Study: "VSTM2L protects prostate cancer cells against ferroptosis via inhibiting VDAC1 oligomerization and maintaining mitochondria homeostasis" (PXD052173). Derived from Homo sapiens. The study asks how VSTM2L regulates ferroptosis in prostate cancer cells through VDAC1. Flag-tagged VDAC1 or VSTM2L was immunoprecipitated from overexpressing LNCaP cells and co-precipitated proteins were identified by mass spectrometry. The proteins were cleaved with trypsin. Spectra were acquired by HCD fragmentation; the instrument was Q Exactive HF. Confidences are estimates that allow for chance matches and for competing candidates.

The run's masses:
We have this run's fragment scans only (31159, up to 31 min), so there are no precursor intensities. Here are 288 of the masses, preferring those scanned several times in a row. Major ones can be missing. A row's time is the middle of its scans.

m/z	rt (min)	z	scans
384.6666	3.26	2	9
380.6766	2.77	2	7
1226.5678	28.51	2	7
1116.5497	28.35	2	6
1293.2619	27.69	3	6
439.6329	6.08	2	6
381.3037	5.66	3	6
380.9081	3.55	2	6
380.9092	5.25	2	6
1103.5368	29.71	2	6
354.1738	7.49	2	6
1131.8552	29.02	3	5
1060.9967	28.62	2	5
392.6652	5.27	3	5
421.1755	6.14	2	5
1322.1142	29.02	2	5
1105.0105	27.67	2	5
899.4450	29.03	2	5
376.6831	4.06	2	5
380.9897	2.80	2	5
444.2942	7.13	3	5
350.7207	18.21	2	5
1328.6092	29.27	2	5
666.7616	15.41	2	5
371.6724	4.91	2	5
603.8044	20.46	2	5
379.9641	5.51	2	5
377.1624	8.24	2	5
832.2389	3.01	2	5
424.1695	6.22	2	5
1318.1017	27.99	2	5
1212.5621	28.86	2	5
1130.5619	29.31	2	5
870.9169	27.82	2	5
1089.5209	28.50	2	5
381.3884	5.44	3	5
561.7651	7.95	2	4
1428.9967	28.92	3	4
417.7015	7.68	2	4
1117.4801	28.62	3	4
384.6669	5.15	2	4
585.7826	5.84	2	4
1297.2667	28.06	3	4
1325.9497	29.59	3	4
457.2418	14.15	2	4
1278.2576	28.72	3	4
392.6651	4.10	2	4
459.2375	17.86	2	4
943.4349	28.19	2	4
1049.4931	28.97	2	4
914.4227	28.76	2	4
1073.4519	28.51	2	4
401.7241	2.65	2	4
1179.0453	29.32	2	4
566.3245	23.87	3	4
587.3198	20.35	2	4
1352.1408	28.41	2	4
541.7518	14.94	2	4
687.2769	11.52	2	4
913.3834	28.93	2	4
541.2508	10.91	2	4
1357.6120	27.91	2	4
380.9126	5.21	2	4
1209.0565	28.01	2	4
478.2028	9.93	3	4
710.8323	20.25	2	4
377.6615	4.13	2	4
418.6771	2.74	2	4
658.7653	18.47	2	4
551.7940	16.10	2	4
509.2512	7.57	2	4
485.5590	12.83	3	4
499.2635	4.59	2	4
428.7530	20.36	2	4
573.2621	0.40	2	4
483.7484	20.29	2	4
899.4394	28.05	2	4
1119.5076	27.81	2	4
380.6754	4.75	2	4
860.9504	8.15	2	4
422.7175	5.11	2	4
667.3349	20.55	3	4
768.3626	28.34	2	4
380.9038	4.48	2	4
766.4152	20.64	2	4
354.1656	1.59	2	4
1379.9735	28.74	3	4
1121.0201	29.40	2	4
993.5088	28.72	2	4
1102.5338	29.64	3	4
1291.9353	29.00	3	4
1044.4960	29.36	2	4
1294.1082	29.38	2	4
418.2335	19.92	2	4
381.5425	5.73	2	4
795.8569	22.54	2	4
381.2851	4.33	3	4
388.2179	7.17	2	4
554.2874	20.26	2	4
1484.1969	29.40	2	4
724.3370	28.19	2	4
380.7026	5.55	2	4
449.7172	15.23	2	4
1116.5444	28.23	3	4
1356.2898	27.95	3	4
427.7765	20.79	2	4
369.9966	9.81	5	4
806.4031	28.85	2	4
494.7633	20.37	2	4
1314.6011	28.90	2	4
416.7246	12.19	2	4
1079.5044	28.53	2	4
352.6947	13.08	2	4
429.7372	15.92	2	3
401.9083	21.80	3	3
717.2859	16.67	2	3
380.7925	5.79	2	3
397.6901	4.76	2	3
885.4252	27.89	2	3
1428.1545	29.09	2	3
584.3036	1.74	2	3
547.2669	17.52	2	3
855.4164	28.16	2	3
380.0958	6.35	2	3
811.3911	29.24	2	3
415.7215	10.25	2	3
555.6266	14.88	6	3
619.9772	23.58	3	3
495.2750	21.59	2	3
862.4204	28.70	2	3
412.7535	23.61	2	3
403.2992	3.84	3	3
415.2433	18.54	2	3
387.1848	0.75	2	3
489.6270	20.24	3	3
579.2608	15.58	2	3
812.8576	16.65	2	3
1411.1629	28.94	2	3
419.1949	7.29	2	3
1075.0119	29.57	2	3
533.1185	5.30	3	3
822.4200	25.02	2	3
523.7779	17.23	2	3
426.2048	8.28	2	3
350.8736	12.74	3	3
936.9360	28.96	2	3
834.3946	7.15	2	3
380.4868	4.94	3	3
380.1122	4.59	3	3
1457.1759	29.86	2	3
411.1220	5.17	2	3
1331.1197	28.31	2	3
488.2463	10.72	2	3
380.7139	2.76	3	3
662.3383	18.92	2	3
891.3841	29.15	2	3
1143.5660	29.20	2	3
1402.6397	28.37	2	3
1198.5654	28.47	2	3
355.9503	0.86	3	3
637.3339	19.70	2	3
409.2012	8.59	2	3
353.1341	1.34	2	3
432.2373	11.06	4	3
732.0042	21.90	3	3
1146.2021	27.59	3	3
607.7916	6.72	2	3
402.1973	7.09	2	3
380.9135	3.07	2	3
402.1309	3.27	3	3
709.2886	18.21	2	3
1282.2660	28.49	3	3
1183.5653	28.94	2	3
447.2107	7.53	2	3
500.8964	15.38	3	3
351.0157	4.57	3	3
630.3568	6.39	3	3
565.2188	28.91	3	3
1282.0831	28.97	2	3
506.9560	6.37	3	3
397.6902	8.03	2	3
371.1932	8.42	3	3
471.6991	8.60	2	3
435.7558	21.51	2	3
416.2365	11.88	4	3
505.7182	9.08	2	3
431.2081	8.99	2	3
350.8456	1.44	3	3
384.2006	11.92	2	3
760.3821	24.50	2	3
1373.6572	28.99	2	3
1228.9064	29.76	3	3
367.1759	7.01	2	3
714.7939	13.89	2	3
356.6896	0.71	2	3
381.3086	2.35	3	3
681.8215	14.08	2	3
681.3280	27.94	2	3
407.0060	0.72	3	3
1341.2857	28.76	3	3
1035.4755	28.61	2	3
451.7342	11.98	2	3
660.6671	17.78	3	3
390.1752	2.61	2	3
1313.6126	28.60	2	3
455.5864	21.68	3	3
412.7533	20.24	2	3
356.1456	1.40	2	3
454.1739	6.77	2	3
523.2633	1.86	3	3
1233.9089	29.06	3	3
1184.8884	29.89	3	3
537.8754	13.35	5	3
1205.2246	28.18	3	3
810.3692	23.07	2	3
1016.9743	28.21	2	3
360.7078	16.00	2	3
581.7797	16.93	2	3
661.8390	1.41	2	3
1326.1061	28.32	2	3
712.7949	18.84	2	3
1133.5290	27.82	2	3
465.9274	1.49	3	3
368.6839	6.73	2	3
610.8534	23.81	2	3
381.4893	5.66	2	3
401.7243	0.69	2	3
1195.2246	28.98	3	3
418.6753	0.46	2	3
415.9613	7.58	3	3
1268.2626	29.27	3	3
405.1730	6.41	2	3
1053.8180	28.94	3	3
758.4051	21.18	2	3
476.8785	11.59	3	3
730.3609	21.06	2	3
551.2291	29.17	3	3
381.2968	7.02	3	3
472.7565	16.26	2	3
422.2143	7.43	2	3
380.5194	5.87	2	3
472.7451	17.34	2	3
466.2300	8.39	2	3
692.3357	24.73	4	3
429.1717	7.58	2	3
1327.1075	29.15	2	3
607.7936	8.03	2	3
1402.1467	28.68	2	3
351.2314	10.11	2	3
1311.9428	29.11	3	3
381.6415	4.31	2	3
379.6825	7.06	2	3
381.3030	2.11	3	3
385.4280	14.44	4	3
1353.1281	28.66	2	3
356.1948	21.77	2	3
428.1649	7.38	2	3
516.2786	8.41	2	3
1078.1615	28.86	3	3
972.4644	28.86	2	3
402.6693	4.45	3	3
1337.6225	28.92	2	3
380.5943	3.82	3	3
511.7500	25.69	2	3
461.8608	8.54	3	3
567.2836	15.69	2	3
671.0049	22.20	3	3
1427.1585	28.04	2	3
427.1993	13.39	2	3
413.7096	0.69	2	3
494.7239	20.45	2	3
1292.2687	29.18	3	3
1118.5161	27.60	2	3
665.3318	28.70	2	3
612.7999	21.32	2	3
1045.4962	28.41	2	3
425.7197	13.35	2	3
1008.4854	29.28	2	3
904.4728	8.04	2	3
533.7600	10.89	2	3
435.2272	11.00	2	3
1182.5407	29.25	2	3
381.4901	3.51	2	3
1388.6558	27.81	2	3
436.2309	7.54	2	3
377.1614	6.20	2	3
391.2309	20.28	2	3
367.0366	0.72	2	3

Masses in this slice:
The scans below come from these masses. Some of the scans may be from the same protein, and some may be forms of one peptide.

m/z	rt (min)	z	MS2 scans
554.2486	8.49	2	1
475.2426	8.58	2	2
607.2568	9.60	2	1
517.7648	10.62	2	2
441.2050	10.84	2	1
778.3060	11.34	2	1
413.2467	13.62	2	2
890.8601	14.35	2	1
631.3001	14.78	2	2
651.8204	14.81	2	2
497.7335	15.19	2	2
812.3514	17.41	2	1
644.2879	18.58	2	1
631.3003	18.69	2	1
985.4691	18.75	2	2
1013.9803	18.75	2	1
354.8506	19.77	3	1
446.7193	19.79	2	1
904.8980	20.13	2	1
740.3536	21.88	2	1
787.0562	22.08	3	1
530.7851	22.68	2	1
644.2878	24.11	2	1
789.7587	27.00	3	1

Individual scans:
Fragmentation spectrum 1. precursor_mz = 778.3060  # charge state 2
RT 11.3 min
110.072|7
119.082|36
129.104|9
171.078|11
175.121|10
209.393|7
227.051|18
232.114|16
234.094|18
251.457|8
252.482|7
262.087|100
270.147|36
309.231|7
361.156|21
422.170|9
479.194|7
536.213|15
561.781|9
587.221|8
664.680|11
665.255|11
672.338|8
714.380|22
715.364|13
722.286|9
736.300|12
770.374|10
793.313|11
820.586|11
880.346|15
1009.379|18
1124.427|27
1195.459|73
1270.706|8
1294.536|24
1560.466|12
Best candidate: TC(cam)VADESAE(cam)NC(cam)DK (65%)
Assignments: 129.104 is y1-H2O+, 234.094 is a2+, 262.087 is b2+, 361.156 is b3+, 422.170 is y3+, 536.213 is y4+, 722.286 is y5+, 793.313 is y6+, 880.346 is y7+, 1009.379 is y8+, 1124.427 is y9+, 1195.459 is y10+, 1294.536 is y11+

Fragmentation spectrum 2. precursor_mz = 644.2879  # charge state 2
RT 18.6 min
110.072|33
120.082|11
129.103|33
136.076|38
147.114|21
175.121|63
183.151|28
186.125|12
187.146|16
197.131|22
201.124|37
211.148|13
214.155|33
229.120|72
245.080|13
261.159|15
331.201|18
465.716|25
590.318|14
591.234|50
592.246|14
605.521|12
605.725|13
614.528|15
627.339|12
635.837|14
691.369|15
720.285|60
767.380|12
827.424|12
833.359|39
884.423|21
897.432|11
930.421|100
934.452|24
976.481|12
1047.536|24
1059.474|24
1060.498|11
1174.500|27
Best candidate: IDEPLEGS(fo)EDR (85%)
Assignments: 175.121 is y1+, 183.151 is int(PL-CO), 201.124 is a2+, 211.148 is int(PL), 229.120 is b2+, 245.080 is int(DE), 465.716 is y8++, 591.234 is y5+, 720.285 is y6+, 833.359 is y7+, 930.421 is y8+, 1059.474 is y9+, 1174.500 is y10+

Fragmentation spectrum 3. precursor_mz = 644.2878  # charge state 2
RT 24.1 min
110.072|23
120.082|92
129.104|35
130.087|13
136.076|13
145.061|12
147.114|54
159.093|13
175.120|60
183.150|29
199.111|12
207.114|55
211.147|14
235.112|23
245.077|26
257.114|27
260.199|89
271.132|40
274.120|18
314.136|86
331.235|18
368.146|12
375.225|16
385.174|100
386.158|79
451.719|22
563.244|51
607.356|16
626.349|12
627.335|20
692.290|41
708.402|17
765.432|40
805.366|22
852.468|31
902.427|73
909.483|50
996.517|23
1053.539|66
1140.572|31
Best candidate: (fo)-IDEPLEGSEDR (85%)
Assignments: 175.120 is y1+, 257.114 is b2+, 368.146 is b3-H2O+, 386.158 is b3+, 451.719 is y8++, 563.244 is y5+, 692.290 is y6+, 805.366 is y7+, 902.427 is y8+

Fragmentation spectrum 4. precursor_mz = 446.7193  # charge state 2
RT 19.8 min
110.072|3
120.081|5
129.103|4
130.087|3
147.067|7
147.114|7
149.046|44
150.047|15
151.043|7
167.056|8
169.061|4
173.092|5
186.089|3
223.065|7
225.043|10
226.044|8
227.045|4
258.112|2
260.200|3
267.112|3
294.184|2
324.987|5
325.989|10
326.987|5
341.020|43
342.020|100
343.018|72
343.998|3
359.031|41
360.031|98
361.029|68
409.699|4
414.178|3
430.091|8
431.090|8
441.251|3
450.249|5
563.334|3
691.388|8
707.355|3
Best candidate: GQEHFFK (30%)
Assignments: 110.072 is imm(H), 120.081 is imm(F), 129.103 is y1-H2O+, 130.087 is y1-NH3+, 147.114 is y1+, 169.061 is b2-NH3+, 186.089 is b2+, 294.184 is y2+, 409.699 is y6-NH3++, 441.251 is y3+, 707.355 is y5+

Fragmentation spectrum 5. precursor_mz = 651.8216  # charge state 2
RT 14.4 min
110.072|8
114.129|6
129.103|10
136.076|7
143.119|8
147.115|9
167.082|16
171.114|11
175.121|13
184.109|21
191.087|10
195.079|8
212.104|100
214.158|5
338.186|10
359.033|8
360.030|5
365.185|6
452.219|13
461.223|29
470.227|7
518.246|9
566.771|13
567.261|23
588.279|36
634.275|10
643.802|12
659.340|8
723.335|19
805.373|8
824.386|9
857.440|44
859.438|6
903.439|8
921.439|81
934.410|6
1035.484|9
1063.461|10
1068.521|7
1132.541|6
Best candidate: VAPNPTGVDSAM(ox)K (99%)
Assignments: 129.103 is y1-H2O+, 143.119 is a2+, 147.115 is y1+, 171.114 is b2+, 365.185 is y3+, 452.219 is y4+, 461.223 is y9++, 470.227 is int(PTGVD), 518.246 is y10++, 566.771 is y11++, 659.340 is y7-CH4SO+, 723.335 is y7+, 824.386 is y8+, 857.440 is y9-CH4SO+, 903.439 is y9-H2O+, 921.439 is y9+, 1035.484 is y10+, 1132.541 is y11+

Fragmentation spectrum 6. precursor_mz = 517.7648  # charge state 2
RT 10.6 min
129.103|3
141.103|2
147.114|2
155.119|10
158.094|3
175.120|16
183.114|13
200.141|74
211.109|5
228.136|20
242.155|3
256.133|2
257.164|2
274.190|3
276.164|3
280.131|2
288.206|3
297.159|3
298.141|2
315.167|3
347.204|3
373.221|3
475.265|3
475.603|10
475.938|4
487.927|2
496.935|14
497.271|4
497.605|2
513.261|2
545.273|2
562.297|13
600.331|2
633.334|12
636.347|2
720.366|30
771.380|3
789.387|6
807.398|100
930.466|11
Best candidate: NLSSASQATR (99%)
Assignments: 158.094 is y1-NH3+, 175.120 is y1+, 200.141 is a2+, 211.109 is b2-NH3+, 228.136 is b2+, 276.164 is y2+, 297.159 is b3-H2O+, 298.141 is b3-NH3+, 315.167 is b3+, 347.204 is y3+, 475.265 is y4+, 545.273 is y5-NH3+, 562.297 is y5+, 633.334 is y6+, 720.366 is y7+, 789.387 is y8-H2O+, 807.398 is y8+

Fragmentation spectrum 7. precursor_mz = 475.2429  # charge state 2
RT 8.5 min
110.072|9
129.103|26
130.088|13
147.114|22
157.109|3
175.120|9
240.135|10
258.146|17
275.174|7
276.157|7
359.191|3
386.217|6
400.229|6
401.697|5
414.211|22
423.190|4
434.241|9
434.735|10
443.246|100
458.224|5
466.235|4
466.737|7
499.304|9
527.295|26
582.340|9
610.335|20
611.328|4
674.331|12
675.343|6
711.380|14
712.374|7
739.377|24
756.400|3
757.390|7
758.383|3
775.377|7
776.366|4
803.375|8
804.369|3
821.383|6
Best candidate: RQELM(ox)EK (99%)
Assignments: 129.103 is y1-H2O+, 130.088 is y1-NH3+, 147.114 is y1+, 258.146 is y2-H2O+, 276.157 is y2+, 359.191 is y3-CH4SO+, 386.217 is a3+, 414.211 is b3+, 423.190 is y3+, 443.246 is prec-CH4SO++, 466.235 is prec-H2O++, 499.304 is a4+, 527.295 is b4+, 610.335 is b5-CH4SO+, 674.331 is b5+, 739.377 is b6-CH4SO+, 775.377 is y6-H2O+, 803.375 is b6+

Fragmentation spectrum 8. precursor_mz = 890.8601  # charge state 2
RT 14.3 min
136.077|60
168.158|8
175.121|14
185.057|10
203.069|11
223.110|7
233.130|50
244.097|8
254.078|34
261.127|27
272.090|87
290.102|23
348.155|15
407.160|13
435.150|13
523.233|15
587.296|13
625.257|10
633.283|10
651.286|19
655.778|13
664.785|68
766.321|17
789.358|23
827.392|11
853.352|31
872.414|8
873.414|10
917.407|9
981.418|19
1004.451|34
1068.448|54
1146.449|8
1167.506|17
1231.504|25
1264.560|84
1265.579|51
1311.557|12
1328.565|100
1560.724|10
Best candidate: DSSYPYSQSDQSM(ox)NR (99%)
Assignments: 136.077 is imm(Y), 175.121 is y1+, 185.057 is b2-H2O+, 203.069 is b2+, 233.130 is int(YP-CO), 244.097 is int(DQ), 261.127 is int(YP), 272.090 is b3-H2O+, 290.102 is b3+, 348.155 is int(SYP), 435.150 is b4-H2O+, 523.233 is y4+, 587.296 is y5-CH4SO+, 633.283 is y5-H2O+, 651.286 is y5+, 655.778 is y11-H2O++, 664.785 is y11++, 766.321 is y6+, 789.358 is y7-CH4SO+, 853.352 is y7+, 981.418 is y8+, 1004.451 is y9-CH4SO+, 1068.448 is y9+, 1167.506 is y10-CH4SO+, 1231.504 is y10+, 1264.560 is y11-CH4SO+, 1311.557 is y11-NH3+, 1328.565 is y11+

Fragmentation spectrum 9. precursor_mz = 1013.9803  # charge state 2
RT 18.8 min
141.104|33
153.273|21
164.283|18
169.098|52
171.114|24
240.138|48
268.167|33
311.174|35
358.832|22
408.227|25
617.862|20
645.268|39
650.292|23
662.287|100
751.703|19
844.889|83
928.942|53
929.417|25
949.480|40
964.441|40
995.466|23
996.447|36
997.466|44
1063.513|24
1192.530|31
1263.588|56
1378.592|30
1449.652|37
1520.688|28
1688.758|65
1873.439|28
Best candidate: VAPAPAAADAEVE(cam)QTDAESK (50%); else VAPAPAAADAEVEQTD(cam)AESK (10%); else VAPAPAAADAEVEQTDAE(cam)SK (10%)
Assignments, taking the likeliest candidate: 141.104 is int(AP-CO), 169.098 is int(AP), 171.114 is b2+, 268.167 is b3+, 311.174 is int(APAA), 408.227 is int(PAPAA), 650.292 is y6+, 844.889 is y16++, 928.942 is y18++, 964.441 is y19++, 1063.513 is y9+, 1192.530 is y10+, 1263.588 is y11+, 1378.592 is y12+, 1449.652 is y13+, 1520.688 is y14+, 1688.758 is y16+

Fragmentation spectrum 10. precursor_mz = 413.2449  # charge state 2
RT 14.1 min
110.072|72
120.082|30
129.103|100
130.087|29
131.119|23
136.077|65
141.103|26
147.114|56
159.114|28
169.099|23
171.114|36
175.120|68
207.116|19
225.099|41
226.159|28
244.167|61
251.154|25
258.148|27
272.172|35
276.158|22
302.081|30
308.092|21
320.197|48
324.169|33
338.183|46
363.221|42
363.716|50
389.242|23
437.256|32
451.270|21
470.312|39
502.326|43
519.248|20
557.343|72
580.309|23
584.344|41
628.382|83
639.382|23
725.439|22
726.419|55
Best candidate: VSHLIEK (99%)
Assignments: 110.072 is imm(H), 129.103 is y1-H2O+, 130.087 is y1-NH3+, 147.114 is y1+, 159.114 is a2+, 169.099 is b2-H2O+, 258.148 is y2-H2O+, 276.158 is y2+, 320.197 is y5++, 324.169 is b3+, 338.183 is int(SHL), 363.716 is y6++, 389.242 is y3+, 437.256 is b4+, 451.270 is int(SHLI), 502.326 is y4+, 639.382 is y5+, 726.419 is y6+

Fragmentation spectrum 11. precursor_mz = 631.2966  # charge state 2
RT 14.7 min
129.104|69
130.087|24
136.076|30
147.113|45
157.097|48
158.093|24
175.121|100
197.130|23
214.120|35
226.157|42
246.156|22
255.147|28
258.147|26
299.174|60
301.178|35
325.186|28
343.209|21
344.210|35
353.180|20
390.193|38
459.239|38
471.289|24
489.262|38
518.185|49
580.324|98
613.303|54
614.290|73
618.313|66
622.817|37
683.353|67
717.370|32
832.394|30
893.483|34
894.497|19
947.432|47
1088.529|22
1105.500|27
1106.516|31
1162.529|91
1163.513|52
Best candidate: VGGTS(fo)DVEVNEK (90%)
Assignments: 129.104 is a2+, 130.087 is y1-NH3+, 147.113 is y1+, 157.097 is b2+, 214.120 is b3+, 258.147 is y2-H2O+, 390.193 is y3+, 489.262 is y4+, 618.313 is y5+, 717.370 is y6+, 832.394 is y7+, 947.432 is y8+, 1105.500 is y10+, 1162.529 is y11+

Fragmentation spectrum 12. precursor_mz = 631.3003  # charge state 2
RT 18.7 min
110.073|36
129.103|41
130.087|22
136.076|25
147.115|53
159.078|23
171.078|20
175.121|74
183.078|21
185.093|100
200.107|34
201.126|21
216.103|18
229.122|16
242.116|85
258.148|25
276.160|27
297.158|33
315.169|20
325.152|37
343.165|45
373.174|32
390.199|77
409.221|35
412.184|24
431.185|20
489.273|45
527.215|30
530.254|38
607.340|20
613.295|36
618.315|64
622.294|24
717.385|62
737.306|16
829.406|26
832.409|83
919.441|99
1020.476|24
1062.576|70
The same precursor as scan 11, but 4 min later. A modification may sit on another residue here, which would move the fragments between the two sites. Recurring here: that scan's y1+, y3+, y4+, y5+, y6+ and y7+.
Best candidate: (fo)-VGGTSDVEVNEK (90%)
Assignments: 129.103 is y1-H2O+, 130.087 is y1-NH3+, 147.115 is y1+, 159.078 is int(GT), 185.093 is b2+, 201.126 is int(VE-CO), 229.122 is int(VE), 242.116 is b3+, 258.148 is y2-H2O+, 276.160 is y2+, 315.169 is a4+, 325.152 is b4-H2O+, 343.165 is b4+, 373.174 is y3-NH3+, 390.199 is y3+, 412.184 is b5-H2O+, 489.273 is y4+, 527.215 is b6-H2O+, 530.254 is y10-H2O++, 618.315 is y5+, 622.294 is prec-H2O++, 717.385 is y6+, 832.409 is y7+, 919.441 is y8+, 1020.476 is y9+

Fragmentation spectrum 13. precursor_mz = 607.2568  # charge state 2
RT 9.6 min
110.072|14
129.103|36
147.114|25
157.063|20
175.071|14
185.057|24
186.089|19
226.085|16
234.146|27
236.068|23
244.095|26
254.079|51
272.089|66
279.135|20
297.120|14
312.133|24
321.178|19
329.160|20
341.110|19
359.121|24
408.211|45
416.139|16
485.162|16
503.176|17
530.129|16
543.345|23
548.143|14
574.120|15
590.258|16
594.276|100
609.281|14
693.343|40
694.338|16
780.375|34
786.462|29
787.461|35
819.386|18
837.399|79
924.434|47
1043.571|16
Best candidate: (fo)-SSSSGSVGESSSK (70%); else SSS(fo)SGSVGESSSK (15%)
Assignments, taking the likeliest candidate: 129.103 is y1-H2O+, 147.114 is y1+, 175.071 is a2+, 185.057 is b2-H2O+, 234.146 is y2+, 272.089 is b3-H2O+, 321.178 is y3+, 359.121 is b4-H2O+, 408.211 is y4+, 416.139 is b5-H2O+, 503.176 is b6-H2O+, 594.276 is y6+, 693.343 is y7+, 780.375 is y8+, 819.386 is y9-H2O+, 837.399 is y9+, 924.434 is y10+

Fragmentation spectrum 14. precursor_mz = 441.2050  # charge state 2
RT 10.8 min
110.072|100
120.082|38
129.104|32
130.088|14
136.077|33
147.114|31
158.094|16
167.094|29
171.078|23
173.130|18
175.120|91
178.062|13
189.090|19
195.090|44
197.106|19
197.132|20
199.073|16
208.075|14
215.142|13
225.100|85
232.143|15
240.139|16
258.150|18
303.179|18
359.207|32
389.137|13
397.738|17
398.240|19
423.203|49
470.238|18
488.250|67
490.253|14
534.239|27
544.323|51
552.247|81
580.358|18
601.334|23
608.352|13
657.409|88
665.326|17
Best candidate: ESIETM(ox)R (98%)
Assignments: 158.094 is y1-NH3+, 175.120 is y1+, 189.090 is a2+, 199.073 is b2-H2O+, 423.203 is y3+, 488.250 is y4-CH4SO+, 534.239 is y4-H2O+, 552.247 is y4+, 601.334 is y5-CH4SO+, 665.326 is y5+

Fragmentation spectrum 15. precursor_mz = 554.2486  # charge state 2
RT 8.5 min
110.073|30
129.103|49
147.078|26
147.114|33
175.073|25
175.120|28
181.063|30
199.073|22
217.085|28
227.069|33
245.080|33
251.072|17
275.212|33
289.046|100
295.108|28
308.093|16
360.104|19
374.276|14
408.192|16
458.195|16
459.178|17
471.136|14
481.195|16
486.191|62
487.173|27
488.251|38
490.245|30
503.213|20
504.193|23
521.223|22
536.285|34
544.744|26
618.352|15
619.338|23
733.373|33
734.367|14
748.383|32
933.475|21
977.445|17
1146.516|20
Best candidate: EDEDEDVKK picked at isotope +1 (99%)
Assignments: 129.103 is y1-H2O+, 147.114 is y1+, 217.085 is a2+, 227.069 is b2-H2O+, 245.080 is b2+, 275.212 is y2+, 360.104 is int(DED), 374.276 is y3+, 459.178 is int(DEDV), 471.136 is b4-H2O+, 544.744 is prec-H2O++, 618.352 is y5+, 733.373 is y6+, 977.445 is y8+

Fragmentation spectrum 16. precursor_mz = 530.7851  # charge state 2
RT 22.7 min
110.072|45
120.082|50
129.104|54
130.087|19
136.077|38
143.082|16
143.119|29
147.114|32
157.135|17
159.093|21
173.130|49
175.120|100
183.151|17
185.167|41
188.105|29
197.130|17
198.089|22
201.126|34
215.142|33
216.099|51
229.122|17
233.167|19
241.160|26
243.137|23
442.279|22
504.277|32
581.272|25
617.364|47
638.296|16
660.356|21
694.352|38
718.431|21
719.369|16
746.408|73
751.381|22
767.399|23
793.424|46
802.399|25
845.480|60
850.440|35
Best candidate: NTVELLTDR (99%)
Assignments: 175.120 is y1+, 188.105 is a2+, 198.089 is b2-H2O+, 216.099 is b2+, 504.277 is y4+, 617.364 is y5+, 746.408 is y6+, 845.480 is y7+

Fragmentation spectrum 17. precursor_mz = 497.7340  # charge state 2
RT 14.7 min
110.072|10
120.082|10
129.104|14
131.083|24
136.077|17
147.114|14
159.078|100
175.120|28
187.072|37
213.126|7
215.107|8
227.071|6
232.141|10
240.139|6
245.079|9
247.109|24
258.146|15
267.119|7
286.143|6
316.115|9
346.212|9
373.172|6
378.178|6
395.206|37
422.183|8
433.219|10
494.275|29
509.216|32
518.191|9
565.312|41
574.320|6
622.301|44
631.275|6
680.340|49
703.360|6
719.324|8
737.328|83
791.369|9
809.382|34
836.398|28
Best candidate: SAVDLSC(cam)SR (99%)
Assignments: 131.083 is a2+, 159.078 is b2+, 175.120 is y1+, 258.146 is b3+, 286.143 is int(AVD), 373.172 is b4+, 422.183 is y3+, 509.216 is y4+, 622.301 is y5+, 719.324 is y6-H2O+, 737.328 is y6+, 836.398 is y7+

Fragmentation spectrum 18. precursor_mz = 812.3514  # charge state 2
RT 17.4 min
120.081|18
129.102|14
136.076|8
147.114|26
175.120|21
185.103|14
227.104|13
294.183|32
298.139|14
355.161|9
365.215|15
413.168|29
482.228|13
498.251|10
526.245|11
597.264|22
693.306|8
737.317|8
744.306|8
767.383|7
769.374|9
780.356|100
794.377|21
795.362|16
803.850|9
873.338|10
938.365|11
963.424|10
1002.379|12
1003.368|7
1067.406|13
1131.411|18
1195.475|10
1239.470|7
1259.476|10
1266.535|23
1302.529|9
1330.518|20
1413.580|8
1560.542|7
Best candidate: (fo)-RPAEDM(ox)EEEQAFK (80%)
Assignments: 120.081 is imm(F), 129.102 is y1-H2O+, 147.114 is y1+, 185.103 is b1+, 294.183 is y2+, 298.139 is int(PAE), 365.215 is y3+, 413.168 is int(PAED), 482.228 is b4+, 597.264 is b5+, 744.306 is b6+, 803.850 is prec-NH3++, 873.338 is b7+, 1002.379 is b8+, 1131.411 is b9+, 1195.475 is b10-CH4SO+, 1259.476 is b10+, 1302.529 is a11+, 1330.518 is b11+, 1413.580 is b12-CH4SO+

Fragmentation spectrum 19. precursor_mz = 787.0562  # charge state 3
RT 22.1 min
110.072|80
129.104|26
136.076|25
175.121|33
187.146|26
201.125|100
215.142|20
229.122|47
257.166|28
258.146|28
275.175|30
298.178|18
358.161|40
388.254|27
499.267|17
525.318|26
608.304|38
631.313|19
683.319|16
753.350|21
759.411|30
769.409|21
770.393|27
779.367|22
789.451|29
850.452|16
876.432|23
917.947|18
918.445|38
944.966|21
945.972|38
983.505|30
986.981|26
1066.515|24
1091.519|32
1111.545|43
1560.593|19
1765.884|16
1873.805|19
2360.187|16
Best candidate: DIELHLESSSHQETLDHIQK (99%)
Assignments: 110.072 is imm(H), 129.104 is y1-H2O+, 201.125 is a2+, 229.122 is b2+, 258.146 is y2-NH3+, 275.175 is y2+, 358.161 is b3+, 388.254 is y3+, 525.318 is y4+, 608.304 is b5+, 753.350 is b13++, 876.432 is y15++, 944.966 is y16++, 983.505 is y8+, 1111.545 is b10+

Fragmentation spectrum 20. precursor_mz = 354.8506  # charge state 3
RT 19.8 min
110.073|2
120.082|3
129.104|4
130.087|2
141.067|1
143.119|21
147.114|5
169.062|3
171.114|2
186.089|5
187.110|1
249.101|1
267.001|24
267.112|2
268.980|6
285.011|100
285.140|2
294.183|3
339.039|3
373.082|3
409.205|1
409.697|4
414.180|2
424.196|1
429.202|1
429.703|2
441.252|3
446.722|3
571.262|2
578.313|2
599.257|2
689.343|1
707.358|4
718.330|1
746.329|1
Best candidate: GIGQEHFFK (99%)
Assignments: 110.073 is imm(H), 120.082 is imm(F), 129.104 is y1-H2O+, 130.087 is y1-NH3+, 143.119 is a2+, 147.114 is y1+, 171.114 is b2+, 294.183 is y2+, 409.205 is y6-H2O++, 409.697 is y6-NH3++, 414.180 is int(EHF), 441.252 is y3+, 446.722 is y7++, 578.313 is y4+, 689.343 is y5-H2O+, 707.358 is y5+

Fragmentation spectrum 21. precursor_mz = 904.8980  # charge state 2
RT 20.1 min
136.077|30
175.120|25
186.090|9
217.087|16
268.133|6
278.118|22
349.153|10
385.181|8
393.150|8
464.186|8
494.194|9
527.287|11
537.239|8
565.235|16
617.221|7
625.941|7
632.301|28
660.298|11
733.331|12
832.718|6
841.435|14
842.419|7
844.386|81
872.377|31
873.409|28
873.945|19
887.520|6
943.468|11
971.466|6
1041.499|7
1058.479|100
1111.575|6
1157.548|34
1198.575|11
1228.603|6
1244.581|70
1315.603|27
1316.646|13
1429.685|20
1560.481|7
Best candidate: TDYNASVS(fo)VPDSSGPER (40%)
Assignments: 136.077 is imm(Y), 175.120 is y1+, 186.090 is int(NA), 349.153 is int(YNA), 494.194 is b4+, 565.235 is b5+, 632.301 is y6+, 844.386 is y8+, 1058.479 is y10+, 1157.548 is y11+, 1244.581 is y12+, 1315.603 is y13+

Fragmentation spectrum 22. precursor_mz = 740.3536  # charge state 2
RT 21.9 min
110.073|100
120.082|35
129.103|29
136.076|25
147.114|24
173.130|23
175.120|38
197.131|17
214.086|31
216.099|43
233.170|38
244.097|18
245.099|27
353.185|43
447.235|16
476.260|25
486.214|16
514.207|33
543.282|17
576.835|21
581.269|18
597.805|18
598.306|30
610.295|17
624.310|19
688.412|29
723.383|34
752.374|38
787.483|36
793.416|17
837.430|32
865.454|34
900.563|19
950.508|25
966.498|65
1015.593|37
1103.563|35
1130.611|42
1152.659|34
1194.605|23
Best candidate: (fo)-GQYHTLQAGFSSR (70%)
Assignments: 110.073 is imm(H), 120.082 is imm(F), 136.076 is imm(Y), 175.120 is y1+, 214.086 is b2+, 486.214 is a4+, 514.207 is b4+, 543.282 is y10-H2O++, 624.310 is y6+, 752.374 is y7+, 865.454 is y8+, 966.498 is y9+, 1103.563 is y10+

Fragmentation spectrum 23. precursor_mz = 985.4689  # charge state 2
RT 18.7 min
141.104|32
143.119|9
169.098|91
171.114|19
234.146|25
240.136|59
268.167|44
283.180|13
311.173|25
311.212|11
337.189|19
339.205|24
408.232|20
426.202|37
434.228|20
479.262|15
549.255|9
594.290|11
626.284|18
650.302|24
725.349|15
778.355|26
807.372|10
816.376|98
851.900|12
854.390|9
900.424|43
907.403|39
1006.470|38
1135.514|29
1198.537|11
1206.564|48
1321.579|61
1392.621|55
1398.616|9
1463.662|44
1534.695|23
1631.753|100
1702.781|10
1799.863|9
Best candidate: VAPAPAAADAEVEQTDAESK (99%)
Assignments: 141.104 is int(AP-CO), 143.119 is a2+, 169.098 is int(AP), 171.114 is b2+, 234.146 is y2+, 240.136 is int(APA), 268.167 is b3+, 311.173 is int(APAA), 311.212 is a4+, 337.189 is int(APAP), 339.205 is b4+, 426.202 is int(PAAAD), 434.228 is y4+, 479.262 is int(PAPAAA), 549.255 is y5+, 650.302 is y6+, 778.355 is y7+, 807.372 is y16-H2O++, 816.376 is y16++, 851.900 is y17++, 900.424 is y18++, 907.403 is y8+, 1006.470 is y9+, 1135.514 is y10+, 1206.564 is y11+, 1321.579 is y12+, 1392.621 is y13+, 1463.662 is y14+, 1534.695 is y15+, 1631.753 is y16+, 1702.781 is y17+, 1799.863 is y18+

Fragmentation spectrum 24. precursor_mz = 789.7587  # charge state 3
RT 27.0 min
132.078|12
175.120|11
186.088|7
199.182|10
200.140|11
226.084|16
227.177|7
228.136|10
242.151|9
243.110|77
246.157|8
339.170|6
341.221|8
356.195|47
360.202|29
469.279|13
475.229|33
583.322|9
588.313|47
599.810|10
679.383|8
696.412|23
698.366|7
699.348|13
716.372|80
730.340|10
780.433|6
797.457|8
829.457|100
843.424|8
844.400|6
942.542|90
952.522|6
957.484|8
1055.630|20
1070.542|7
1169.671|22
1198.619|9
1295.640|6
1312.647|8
Best candidate: NQILNLTTDNANILLQIDNAR (99%)
Assignments: 175.120 is y1+, 186.088 is int(NA), 199.182 is int(IL-CO), 200.140 is int(LN-CO), 226.084 is b2-NH3+, 227.177 is int(IL), 228.136 is int(LN), 242.151 is int(QI), 243.110 is b2+, 246.157 is y2+, 339.170 is b3-NH3+, 341.221 is int(ILN), 356.195 is b3+, 360.202 is y3+, 469.279 is b4+, 475.229 is y4+, 583.322 is b5+, 588.313 is y5+, 679.383 is b6-NH3+, 696.412 is b6+, 698.366 is y6-H2O+, 699.348 is y6-NH3+, 716.372 is y6+, 780.433 is b7-NH3+, 797.457 is b7+, 829.457 is y7+, 942.542 is y8+, 1055.630 is y9+, 1169.671 is y10+, 1198.619 is b11+, 1295.640 is b12-NH3+, 1312.647 is b12+

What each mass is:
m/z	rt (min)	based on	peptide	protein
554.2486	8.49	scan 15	EDEDEDVKK picked at isotope +1	AKAP8
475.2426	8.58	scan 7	RQELM(ox)EK	AKAP8
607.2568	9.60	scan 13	(fo)-SSSSGSVGESSSK (site uncertain)	KRT10 (or a close relative), a contaminant
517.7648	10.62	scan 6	NLSSASQATR	PKP3
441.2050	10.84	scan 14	ESIETM(ox)R	TMED1
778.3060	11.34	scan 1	TC(cam)VADESAE(cam)NC(cam)DK (uncertain)	ALB, if the peptide is right
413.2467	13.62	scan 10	VSHLIEK	PKP3
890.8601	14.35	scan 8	DSSYPYSQSDQSM(ox)NR	BAG4
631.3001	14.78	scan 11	VGGTS(fo)DVEVNEK	HSPD1
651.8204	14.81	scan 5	VAPNPTGVDSAM(ox)K	EGFL7
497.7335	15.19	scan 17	SAVDLSC(cam)SR	PKP3
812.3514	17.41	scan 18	(fo)-RPAEDM(ox)EEEQAFK (uncertain)	HNRNPK, if the peptide is right
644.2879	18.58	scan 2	IDEPLEGS(fo)EDR	HNRNPK
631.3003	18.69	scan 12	(fo)-VGGTSDVEVNEK	HSPD1
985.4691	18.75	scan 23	VAPAPAAADAEVEQTDAESK	AKAP8
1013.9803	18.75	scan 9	VAPAPAAADAEVE(cam)QTDAESK (uncertain)	AKAP8, if the peptide is right
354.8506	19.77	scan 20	GIGQEHFFK	AKAP8
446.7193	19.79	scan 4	GQEHFFK (only a guess)	AKAP8, if the peptide is right
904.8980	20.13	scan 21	TDYNASVS(fo)VPDSSGPER (only a guess)	HNRNPK, if the peptide is right
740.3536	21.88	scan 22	(fo)-GQYHTLQAGFSSR (uncertain)	PKP3, if the peptide is right
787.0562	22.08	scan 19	DIELHLESSSHQETLDHIQK	ZNF326
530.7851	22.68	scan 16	NTVELLTDR	CGN
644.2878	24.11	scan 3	(fo)-IDEPLEGSEDR	HNRNPK
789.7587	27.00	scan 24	NQILNLTTDNANILLQIDNAR	KRT10 (or a close relative), a contaminant

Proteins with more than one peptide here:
- Scans 6, 10 and 17: 3 peptides of Plakophilin-3 (PKP3, Q9Y446). These scans cover residues 123-131, 484-493 and 697-703 of its 797 residues. Scan 22 may belong here too.
- Scans 7, 15, 20 and 23: 4 peptides of A-kinase anchor protein 8 (AKAP8, O43823). These scans cover residues 361-369, 448-454, 466-474 and 667-686 of its 692 residues. Scans 4 and 9 may belong here too.
- Scans 13 and 24: 2 peptides of Keratin, type I cytoskeletal 10 (KRT10, P13645), a common contaminant. These scans cover residues 208-228 and 568-580 of its 584 residues.